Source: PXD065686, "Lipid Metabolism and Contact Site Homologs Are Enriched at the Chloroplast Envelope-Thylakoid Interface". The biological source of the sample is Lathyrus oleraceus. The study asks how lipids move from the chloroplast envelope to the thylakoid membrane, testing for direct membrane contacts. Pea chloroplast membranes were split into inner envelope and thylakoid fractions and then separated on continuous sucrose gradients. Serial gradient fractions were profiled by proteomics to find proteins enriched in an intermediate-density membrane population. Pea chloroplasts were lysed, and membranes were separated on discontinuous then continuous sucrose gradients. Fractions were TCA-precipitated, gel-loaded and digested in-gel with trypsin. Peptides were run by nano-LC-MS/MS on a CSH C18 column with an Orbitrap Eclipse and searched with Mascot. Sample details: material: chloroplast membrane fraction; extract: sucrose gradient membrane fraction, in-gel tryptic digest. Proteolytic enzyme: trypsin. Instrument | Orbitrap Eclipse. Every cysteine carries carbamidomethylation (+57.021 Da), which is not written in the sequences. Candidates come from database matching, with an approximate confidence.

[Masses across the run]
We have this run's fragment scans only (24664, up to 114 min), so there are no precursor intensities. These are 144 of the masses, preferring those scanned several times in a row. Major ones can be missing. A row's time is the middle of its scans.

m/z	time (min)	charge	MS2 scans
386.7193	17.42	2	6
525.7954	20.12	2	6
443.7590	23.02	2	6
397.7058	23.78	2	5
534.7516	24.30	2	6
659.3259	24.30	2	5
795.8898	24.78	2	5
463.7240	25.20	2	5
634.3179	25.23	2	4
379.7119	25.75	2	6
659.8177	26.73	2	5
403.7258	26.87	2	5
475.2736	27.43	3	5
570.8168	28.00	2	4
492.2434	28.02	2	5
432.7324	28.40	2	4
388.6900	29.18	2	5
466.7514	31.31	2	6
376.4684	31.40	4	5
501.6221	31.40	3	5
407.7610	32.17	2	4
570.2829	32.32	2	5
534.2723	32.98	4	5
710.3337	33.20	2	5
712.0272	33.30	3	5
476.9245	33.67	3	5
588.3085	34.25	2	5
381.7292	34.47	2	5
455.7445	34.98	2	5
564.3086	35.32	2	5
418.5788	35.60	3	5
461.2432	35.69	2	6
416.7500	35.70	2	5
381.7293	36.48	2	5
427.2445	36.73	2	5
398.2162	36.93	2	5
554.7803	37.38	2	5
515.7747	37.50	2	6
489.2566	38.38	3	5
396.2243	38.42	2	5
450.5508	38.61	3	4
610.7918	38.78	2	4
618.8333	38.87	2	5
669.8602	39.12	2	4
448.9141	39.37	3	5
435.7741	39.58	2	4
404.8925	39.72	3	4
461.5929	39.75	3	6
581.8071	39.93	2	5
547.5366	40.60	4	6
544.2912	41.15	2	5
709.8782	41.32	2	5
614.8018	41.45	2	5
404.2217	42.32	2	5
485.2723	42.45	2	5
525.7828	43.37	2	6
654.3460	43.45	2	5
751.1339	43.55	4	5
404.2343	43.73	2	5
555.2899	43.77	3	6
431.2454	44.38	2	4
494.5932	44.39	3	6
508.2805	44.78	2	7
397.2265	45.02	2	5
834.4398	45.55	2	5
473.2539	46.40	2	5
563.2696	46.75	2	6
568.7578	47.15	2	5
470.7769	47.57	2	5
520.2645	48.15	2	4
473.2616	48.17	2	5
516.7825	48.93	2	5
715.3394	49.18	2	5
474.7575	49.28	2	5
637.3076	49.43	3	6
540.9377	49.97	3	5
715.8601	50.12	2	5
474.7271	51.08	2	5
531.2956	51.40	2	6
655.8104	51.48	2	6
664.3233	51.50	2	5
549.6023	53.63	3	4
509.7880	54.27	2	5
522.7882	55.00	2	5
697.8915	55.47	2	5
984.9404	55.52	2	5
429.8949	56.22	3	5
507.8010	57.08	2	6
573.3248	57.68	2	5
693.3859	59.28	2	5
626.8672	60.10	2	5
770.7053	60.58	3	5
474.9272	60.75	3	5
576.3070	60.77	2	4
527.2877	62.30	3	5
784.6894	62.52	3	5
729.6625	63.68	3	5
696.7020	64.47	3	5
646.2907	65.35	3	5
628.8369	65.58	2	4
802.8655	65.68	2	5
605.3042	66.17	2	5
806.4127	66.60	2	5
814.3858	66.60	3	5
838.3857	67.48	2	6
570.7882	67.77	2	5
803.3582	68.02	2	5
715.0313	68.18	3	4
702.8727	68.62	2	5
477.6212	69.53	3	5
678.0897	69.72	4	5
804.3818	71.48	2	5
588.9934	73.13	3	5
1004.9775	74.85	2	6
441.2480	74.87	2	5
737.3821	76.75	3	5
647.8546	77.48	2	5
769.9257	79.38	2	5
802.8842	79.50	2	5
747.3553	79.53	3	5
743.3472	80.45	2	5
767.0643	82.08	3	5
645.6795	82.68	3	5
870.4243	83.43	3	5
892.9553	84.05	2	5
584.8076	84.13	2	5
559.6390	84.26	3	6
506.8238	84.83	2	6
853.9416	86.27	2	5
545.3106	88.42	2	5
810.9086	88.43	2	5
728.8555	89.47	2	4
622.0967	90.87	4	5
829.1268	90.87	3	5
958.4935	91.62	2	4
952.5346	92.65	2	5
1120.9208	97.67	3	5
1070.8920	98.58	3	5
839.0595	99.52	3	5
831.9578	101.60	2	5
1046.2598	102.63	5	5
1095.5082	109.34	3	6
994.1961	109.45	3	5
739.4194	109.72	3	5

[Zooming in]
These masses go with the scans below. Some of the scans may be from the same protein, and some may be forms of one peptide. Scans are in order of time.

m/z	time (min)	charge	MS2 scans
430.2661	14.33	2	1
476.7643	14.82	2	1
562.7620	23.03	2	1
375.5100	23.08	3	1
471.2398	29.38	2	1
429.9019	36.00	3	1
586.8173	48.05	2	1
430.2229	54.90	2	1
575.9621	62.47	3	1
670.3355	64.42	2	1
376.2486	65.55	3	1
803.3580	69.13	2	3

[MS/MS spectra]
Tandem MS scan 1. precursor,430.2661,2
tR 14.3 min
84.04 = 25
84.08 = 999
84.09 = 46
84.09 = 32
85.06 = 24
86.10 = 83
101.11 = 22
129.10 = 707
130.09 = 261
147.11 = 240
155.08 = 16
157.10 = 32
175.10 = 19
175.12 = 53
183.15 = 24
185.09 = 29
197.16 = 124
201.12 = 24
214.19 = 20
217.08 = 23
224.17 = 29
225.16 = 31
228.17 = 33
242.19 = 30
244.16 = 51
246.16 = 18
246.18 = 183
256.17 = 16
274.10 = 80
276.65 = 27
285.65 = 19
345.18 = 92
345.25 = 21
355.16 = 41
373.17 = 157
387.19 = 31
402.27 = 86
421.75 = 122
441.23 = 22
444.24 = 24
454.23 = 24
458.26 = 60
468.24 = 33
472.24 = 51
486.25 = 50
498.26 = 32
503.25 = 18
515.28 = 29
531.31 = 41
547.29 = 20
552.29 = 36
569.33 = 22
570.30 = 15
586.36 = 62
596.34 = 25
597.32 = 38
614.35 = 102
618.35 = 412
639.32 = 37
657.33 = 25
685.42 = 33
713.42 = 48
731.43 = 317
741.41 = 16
Assigned peaks: 147.11 is y1; 246.18 is y2; 345.25 is y3; 402.27 is y4; 531.31 is y5; 618.35 is y6; 731.43 is y7; 242.19 is b2; 458.26 is b4; 515.28 is b5; 614.35 is b6; 713.42 is b7; 129.10 is y1-H2O; 130.09 is y1-NH3; 228.17 is y2-H2O; 224.17 is b2-H2O; 225.16 is b2-NH3; 441.23 is b4-NH3; 498.26 is b5-NH3; 596.34 is b6-H2O; 597.32 is b6-NH3; 101.11 is a1; 214.19 is a2; 586.36 is a6; 685.42 is a7; 421.75 is p-NH3^2; 157.10 is internal GV; 201.12 is internal LS; 217.08 is internal SE; 256.17 is internal GVV; 274.10 is internal SEG; 373.17 is internal SEGV; 387.19 is internal LSEG; 84.04 is imm E-H2O; 84.08 is imm K-NH3; 86.10 is imm L/I
Interpretation: KLSEGVVK
Certainty: 99%
Other contenders: none

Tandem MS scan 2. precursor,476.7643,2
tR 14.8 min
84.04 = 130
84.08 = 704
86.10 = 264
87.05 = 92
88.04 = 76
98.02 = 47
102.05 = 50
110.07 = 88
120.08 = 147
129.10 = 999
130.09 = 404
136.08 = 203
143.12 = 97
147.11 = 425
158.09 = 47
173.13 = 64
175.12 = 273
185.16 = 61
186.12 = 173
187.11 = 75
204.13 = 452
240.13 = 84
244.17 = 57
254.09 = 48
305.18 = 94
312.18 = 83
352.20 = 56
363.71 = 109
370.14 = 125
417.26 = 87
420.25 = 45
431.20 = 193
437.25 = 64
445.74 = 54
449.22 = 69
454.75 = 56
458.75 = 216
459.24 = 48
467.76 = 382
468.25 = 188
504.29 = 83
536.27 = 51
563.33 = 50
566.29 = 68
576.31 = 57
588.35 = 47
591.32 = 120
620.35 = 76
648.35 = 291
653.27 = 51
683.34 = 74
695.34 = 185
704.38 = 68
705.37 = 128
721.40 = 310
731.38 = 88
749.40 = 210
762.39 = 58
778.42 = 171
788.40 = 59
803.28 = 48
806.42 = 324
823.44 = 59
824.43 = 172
Assigned peaks: 147.11 is y1; 204.13 is y2; 305.18 is y3; 536.27 is y6; 683.34 is y7; 417.26 is b3; 504.29 is b4; 591.32 is b5; 648.35 is b6; 749.40 is b7; 806.42 is b8; 129.10 is y1-H2O; 130.09 is y1-NH3; 186.12 is y2-H2O; 187.11 is y2-NH3; 731.38 is b7-H2O; 788.40 is b8-H2O; 563.33 is a5; 620.35 is a6; 721.40 is a7; 778.42 is a8; 467.76 is p-H2O^2; 468.25 is p-NH3^2; 84.08 is imm K-NH3; 86.10 is imm L/I; 120.08 is imm F
Interpretation: RLFSSGTGK
Certainty: 99%
Other contenders: none

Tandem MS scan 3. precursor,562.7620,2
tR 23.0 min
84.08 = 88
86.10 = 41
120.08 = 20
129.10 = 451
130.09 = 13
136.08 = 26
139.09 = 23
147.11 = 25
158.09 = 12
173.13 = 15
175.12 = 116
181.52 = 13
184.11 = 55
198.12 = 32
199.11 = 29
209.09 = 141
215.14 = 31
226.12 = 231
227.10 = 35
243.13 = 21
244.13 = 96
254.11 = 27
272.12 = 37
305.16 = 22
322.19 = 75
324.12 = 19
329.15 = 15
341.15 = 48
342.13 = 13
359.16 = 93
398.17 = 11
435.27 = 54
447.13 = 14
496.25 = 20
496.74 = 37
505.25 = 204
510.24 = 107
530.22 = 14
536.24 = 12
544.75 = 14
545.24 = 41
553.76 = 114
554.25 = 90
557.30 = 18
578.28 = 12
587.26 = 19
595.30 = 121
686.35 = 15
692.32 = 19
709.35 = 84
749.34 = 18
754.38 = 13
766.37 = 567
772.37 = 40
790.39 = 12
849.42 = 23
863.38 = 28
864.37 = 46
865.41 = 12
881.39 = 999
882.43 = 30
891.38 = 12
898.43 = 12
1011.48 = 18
Assigned peaks: 175.12 is y1; 322.19 is y2; 435.27 is y3; 595.30 is y4; 709.35 is y5; 766.37 is y6; 881.39 is y7; 505.25 is y8^2; 244.13 is b2; 359.16 is b3; 530.22 is b5; 158.09 is y1-NH3; 305.16 is y2-NH3; 578.28 is y4-NH3; 692.32 is y5-NH3; 749.34 is y6-NH3; 863.38 is y7-H2O; 864.37 is y7-NH3; 496.25 is y8-H2O^2; 496.74 is y8-NH3^2; 226.12 is b2-H2O; 227.10 is b2-NH3; 341.15 is b3-H2O; 342.13 is b3-NH3; 398.17 is b4-H2O; 553.76 is p-H2O^2; 554.25 is p-NH3^2; 447.13 is internal DGNC; 84.08 is imm K-NH3; 86.10 is imm L/I; 120.08 is imm F
Interpretation: DKDGNCLFR
Certainty: 99%
Other contenders: none

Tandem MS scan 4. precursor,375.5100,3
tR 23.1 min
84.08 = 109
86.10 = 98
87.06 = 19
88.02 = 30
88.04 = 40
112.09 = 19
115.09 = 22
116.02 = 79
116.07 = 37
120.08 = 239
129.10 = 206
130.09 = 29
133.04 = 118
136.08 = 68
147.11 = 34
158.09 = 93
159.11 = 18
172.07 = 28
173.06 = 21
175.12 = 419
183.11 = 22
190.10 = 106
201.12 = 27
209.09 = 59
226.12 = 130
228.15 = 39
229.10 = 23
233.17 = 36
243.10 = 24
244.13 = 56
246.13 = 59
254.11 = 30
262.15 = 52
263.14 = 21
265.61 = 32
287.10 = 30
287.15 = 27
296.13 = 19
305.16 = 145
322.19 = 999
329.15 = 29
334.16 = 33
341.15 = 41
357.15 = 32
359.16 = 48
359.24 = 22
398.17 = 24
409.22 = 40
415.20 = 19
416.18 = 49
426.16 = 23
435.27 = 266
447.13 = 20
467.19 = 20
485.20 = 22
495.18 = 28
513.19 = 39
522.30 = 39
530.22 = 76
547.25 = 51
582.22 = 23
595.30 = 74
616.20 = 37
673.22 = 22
Same neutral mass as scan 3, at another charge and at about the same time. Recurring here: scan 3's b2, b3, b5, y1, y2, y3 and y4.
Assigned peaks: 175.12 is y1; 322.19 is y2; 435.27 is y3; 595.30 is y4; 244.13 is b2; 359.16 is b3; 416.18 is b4; 530.22 is b5; 265.61 is b5^2; 158.09 is y1-NH3; 305.16 is y2-NH3; 226.12 is b2-H2O; 341.15 is b3-H2O; 398.17 is b4-H2O; 513.19 is b5-NH3; 673.22 is b6-NH3; 467.19 is b8-NH3^2; 88.04 is a1; 172.07 is internal GN; 173.06 is internal DG; 287.10 is internal DGN; 415.20 is internal KDGN; 447.13 is internal DGNC; 84.08 is imm K-NH3; 86.10 is imm L/I; 87.06 is imm N; 112.09 is imm R-NH3; 120.08 is imm F; 133.04 is imm C(cam)
Interpretation: DKDGNCLFR
Certainty: 98%
Other contenders: none

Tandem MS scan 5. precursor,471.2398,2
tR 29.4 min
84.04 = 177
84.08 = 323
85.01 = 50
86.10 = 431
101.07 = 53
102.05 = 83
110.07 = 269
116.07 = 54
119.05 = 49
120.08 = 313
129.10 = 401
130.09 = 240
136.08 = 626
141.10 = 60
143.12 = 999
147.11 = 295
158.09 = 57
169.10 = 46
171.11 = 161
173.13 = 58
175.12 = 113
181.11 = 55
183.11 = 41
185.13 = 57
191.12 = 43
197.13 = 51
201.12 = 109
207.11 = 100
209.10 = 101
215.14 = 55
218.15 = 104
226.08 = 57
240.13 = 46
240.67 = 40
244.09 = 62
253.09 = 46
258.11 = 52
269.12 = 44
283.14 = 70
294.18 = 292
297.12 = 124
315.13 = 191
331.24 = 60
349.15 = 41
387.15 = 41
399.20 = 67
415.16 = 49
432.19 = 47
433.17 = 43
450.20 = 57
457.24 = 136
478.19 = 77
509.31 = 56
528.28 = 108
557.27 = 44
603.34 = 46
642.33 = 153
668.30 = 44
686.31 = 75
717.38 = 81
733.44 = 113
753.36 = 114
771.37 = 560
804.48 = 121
Assigned peaks: 147.11 is y1; 294.18 is y2; 457.24 is y3; 528.28 is y4; 642.33 is y5; 771.37 is y6; 171.11 is b2; 129.10 is y1-H2O; 130.09 is y1-NH3; 753.36 is y6-H2O; 143.12 is a2; 226.08 is internal EN-H2O; 244.09 is internal EN; 297.12 is internal ENA-H2O; 315.13 is internal ENA; 349.15 is internal NAY; 478.19 is internal ENAY; 84.04 is imm E-H2O; 84.08 is imm K-NH3; 102.05 is imm E; 120.08 is imm F; 136.08 is imm Y
Interpretation: AVENAYFK
Certainty: 99%
Other contenders: none

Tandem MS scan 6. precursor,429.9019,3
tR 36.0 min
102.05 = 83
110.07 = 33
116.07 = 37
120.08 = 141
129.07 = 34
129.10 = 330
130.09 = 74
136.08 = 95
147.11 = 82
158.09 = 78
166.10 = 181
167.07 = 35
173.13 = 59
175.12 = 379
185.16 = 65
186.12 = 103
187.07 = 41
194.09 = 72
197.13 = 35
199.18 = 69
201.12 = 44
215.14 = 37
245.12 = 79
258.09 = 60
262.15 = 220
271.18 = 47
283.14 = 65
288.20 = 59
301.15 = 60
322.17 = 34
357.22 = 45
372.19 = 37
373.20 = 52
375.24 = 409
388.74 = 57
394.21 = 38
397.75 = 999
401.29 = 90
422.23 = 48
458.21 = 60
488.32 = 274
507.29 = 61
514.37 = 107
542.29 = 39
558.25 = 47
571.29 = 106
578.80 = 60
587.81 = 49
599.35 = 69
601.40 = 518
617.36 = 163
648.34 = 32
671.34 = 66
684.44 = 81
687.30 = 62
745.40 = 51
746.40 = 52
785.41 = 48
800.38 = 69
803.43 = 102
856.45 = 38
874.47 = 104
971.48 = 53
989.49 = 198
Assigned peaks: 175.12 is y1; 262.15 is y2; 375.24 is y3; 488.32 is y4; 617.36 is y5; 746.40 is y6; 803.43 is y7; 874.47 is y8; 989.49 is y9; 373.20 is y10^3; 587.81 is y11^2; 542.29 is b6; 671.34 is b7; 800.38 is b8; 158.09 is y1-NH3; 245.12 is y2-NH3; 357.22 is y3-H2O; 599.35 is y5-H2O; 856.45 is y8-H2O; 971.48 is y9-H2O; 578.80 is y11-H2O^2; 301.15 is internal GKD; 372.19 is internal GKDA; 102.05 is imm E
Interpretation: IGKDAGEELLSR
Certainty: 99%
Other contenders: none

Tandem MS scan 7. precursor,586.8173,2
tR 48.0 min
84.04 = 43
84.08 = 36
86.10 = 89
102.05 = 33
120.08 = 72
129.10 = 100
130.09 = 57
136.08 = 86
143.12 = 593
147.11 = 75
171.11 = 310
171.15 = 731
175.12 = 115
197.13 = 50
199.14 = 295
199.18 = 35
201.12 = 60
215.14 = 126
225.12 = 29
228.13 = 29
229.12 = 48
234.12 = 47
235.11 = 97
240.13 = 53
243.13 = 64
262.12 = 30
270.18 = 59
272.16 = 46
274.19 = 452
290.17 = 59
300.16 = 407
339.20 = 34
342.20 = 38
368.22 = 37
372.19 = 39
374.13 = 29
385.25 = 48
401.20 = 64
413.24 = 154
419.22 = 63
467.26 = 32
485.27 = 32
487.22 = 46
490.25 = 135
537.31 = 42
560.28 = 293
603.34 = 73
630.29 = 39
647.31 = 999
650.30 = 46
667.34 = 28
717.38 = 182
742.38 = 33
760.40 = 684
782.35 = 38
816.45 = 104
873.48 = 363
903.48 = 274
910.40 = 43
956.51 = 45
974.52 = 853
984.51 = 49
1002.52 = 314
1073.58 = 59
Assigned peaks: 175.12 is y1; 274.19 is y2; 560.28 is y5; 647.31 is y6; 760.40 is y7; 873.48 is y8; 1002.52 is y9; 171.11 is b2; 300.16 is b3; 413.24 is b4; 372.19 is y3-NH3; 630.29 is y6-NH3; 742.38 is y7-H2O; 984.51 is y9-H2O; 143.12 is a2; 272.16 is a3; 385.25 is a4; 201.12 is internal LS; 215.14 is internal EL-CO; 225.12 is internal EL-H2O; 229.12 is internal VE; 243.13 is internal EL; 342.20 is internal VEL; 374.13 is internal SGND; 84.04 is imm E-H2O; 86.10 is imm L/I; 102.05 is imm E
Interpretation: AVELLSGNDVR
Certainty: 99%
Other contenders: none

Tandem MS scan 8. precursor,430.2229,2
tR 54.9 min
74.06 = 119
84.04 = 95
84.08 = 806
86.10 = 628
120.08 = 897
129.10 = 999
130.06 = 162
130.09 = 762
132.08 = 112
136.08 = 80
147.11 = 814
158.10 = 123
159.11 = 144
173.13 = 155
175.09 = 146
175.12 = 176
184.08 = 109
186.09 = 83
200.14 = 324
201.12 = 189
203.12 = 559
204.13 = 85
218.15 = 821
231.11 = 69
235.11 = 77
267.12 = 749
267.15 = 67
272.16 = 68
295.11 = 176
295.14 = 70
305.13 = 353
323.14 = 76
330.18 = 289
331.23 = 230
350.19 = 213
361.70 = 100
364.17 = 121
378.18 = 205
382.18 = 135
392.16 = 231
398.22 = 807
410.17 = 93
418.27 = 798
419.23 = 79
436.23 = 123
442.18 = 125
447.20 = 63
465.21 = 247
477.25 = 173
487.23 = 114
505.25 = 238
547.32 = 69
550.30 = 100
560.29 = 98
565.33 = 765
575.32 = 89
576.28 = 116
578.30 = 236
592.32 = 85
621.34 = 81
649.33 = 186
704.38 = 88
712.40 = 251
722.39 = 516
Assigned peaks: 147.11 is y1; 218.15 is y2; 331.23 is y3; 418.27 is y4; 565.33 is y5; 712.40 is y6; 295.11 is b2; 442.18 is b3; 129.10 is y1-H2O; 130.09 is y1-NH3; 200.14 is y2-H2O; 201.12 is y2-NH3; 547.32 is y5-H2O; 231.11 is b2-CH4SO; 378.18 is b3-CH4SO; 465.21 is b4-CH4SO; 578.30 is b5-CH4SO; 649.33 is b6-CH4SO; 267.12 is a2; 398.22 is p-CH4SO^2; 235.11 is internal FS; 267.15 is internal FF-CO; 272.16 is internal SLA; 295.14 is internal FF; 364.17 is internal FFS-H2O; 382.18 is internal FFS; 419.23 is internal FSLA; 84.08 is imm K-NH3; 86.10 is imm L/I; 120.08 is imm F
Interpretation: M[+15.9949]FFSLAK
Certainty: 99%
Other contenders: none

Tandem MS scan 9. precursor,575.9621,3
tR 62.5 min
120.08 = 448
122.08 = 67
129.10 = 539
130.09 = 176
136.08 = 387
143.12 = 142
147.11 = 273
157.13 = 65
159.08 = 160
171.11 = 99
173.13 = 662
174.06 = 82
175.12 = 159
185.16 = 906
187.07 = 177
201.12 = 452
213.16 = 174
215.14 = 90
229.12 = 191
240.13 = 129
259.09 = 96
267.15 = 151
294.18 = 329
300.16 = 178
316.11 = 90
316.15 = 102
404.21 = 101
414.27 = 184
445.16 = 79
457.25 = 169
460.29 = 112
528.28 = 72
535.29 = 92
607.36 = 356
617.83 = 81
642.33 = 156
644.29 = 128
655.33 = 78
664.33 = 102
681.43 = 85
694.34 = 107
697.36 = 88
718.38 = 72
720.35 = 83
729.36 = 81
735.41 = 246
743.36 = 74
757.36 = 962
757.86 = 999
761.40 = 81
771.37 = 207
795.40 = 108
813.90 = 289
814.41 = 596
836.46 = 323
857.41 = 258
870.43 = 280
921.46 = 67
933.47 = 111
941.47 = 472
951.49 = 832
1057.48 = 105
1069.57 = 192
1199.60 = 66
Compared with scan 5, the neutral mass is about 784.40 Da heavier. Recurring here: scan 5's y1, y2, y3, y4, y5 and y6.
Assigned peaks: 147.11 is y1; 294.18 is y2; 457.25 is y3; 528.28 is y4; 642.33 is y5; 771.37 is y6; 870.43 is y7; 941.47 is y8; 1069.57 is y9; 535.29 is y9^2; 664.33 is y11^2; 757.36 is y13^2; 813.90 is y14^2; 213.16 is b2; 129.10 is y1-H2O; 130.09 is y1-NH3; 655.33 is y11-H2O^2; 720.35 is y12-NH3^2; 185.16 is a2; 300.16 is internal LGE; 316.11 is internal GEE; 445.16 is internal GEEE; 120.08 is imm F; 136.08 is imm Y; 757.86 is y13^2 isotope
Interpretation: VLGEEEKAVENAYFK
Certainty: 99%
Other contenders: none

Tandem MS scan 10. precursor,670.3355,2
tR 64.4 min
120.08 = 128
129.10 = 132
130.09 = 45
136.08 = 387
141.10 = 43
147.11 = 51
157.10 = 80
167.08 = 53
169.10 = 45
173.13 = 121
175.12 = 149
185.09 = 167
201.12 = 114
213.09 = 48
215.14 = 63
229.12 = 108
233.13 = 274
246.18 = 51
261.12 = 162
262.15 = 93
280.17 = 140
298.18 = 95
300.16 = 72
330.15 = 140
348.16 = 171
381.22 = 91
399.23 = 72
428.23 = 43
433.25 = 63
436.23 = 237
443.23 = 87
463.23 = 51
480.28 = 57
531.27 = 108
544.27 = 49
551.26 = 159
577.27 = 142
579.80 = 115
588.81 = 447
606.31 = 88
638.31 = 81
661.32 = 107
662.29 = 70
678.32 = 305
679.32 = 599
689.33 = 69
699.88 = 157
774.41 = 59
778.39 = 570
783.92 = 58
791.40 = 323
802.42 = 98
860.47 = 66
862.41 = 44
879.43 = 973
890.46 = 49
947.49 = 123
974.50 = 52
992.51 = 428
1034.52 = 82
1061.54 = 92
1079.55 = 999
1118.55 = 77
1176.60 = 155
Assigned peaks: 175.12 is y1; 436.23 is y3; 551.26 is y4; 679.32 is y5; 778.39 is y6; 879.43 is y7; 992.51 is y8; 1079.55 is y9; 1176.60 is y10; 588.81 is y10^2; 261.12 is b2; 348.16 is b3; 662.29 is y5-NH3; 862.41 is y7-NH3; 974.50 is y8-H2O; 1061.54 is y9-H2O; 531.27 is y9-H2O^2; 579.80 is y10-H2O^2; 330.15 is b3-H2O; 443.23 is b4-H2O; 544.27 is b5-H2O; 233.13 is a2; 157.10 is internal PS-CO; 167.08 is internal PS-H2O; 173.13 is internal SL-CO; 185.09 is internal PS; 201.12 is internal SL; 215.14 is internal LT; 280.17 is internal PSL-H2O; 298.18 is internal PSL; 399.23 is internal PSLT; 120.08 is imm F; 136.08 is imm Y
Interpretation: YPSLTVQDNFR
Certainty: 99%
Other contenders: none

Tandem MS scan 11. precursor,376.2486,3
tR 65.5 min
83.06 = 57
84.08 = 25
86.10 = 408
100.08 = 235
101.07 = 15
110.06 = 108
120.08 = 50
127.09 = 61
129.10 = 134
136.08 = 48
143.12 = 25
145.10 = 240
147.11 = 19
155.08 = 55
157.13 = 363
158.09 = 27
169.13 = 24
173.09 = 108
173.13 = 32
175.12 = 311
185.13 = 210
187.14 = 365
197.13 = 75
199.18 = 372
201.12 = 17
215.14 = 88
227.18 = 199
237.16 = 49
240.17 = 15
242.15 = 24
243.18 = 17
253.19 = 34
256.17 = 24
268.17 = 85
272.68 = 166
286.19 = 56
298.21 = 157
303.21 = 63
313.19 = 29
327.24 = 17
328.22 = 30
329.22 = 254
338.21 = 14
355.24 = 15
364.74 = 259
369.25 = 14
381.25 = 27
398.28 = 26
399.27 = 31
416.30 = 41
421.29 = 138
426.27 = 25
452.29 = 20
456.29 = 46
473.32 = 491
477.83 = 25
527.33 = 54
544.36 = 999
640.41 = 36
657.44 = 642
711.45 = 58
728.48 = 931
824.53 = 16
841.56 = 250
Assigned peaks: 175.12 is y1; 303.21 is y2; 416.30 is y3; 473.32 is y4; 237.16 is y4^2; 544.36 is y5; 272.68 is y5^2; 657.44 is y6; 329.22 is y6^2; 728.48 is y7; 364.74 is y7^2; 841.56 is y8; 421.29 is y8^2; 477.83 is y9^2; 173.09 is b2; 824.53 is b9; 158.09 is y1-NH3; 286.19 is y2-NH3; 456.29 is y4-NH3; 527.33 is y5-NH3; 640.41 is y6-NH3; 155.08 is b2-H2O; 268.17 is b3-H2O; 381.25 is b4-H2O; 452.29 is b5-H2O; 145.10 is a2; 157.13 is internal LA-CO; 185.13 is internal LA; 187.14 is internal TL-CO; 197.13 is internal TL-H2O; 199.18 is internal LL-CO; 215.14 is internal TL; 227.18 is internal LL; 242.15 is internal LAG; 256.17 is internal ALA; 298.21 is internal LLA; 313.19 is internal ALAG; 328.22 is internal TLL; 355.24 is internal LAGL; 369.25 is internal LALA; 84.08 is imm K-NH3; 86.10 is imm L/I
Interpretation: ATLLALAGLKR
Certainty: 99%
Other contenders: none

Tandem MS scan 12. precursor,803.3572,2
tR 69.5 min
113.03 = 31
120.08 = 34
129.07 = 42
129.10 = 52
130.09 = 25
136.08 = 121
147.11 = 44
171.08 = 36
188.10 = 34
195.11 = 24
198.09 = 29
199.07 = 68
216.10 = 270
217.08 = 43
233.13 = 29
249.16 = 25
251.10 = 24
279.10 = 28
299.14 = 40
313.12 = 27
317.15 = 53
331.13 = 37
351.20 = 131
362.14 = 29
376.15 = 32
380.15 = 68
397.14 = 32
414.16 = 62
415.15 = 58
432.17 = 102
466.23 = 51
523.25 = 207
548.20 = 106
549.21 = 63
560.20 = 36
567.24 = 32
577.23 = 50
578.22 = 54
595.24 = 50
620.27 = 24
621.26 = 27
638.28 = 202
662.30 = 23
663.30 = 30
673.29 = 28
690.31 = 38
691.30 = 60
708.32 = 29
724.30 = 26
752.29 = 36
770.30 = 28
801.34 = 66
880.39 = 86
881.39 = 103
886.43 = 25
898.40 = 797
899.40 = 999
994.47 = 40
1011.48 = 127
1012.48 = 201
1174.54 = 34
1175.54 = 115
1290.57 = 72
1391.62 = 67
Assigned peaks: no ion series assigned
Interpretation: no peptide assigned

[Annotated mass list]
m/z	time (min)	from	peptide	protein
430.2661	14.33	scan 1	KLSEGVVK	HEMC
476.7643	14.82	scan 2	RLFSSGTGK	F1F0-ATPase inhibitor protein (A0A9D4ZWU1)
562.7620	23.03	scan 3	DKDGNCLFR	HEMC
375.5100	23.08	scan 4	DKDGNCLFR	HEMC
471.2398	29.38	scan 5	AVENAYFK	F1F0-ATPase inhibitor protein (A0A9D4ZWU1)
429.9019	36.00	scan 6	IGKDAGEELLSR	HEMC
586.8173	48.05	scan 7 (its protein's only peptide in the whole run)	AVELLSGNDVR	DNA topoisomerase (A0A9D5A3F8) (rests on one peptide)
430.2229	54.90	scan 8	M[+15.9949]FFSLAK	Transmembrane protein (A0A9D4WQU3)
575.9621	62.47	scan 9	VLGEEEKAVENAYFK	F1F0-ATPase inhibitor protein (A0A9D4ZWU1)
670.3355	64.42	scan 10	YPSLTVQDNFR	HEMC
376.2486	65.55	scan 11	ATLLALAGLKR	HEMC
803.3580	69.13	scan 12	not assigned	-

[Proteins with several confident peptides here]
- Scans 1, 3, 4, 6, 10 and 11: 5 peptides of Porphobilinogen deaminase, chloroplastic (HEMC, Q43082). These scans cover residues 200-210, 219-237, 314-322 and 350-361 of its 369 residues.
- Scans 2, 5 and 9: 3 peptides of F1F0-ATPase inhibitor protein (KIW84_074404, A0A9D4ZWU1). These scans cover residues 13-36 of its 119 residues.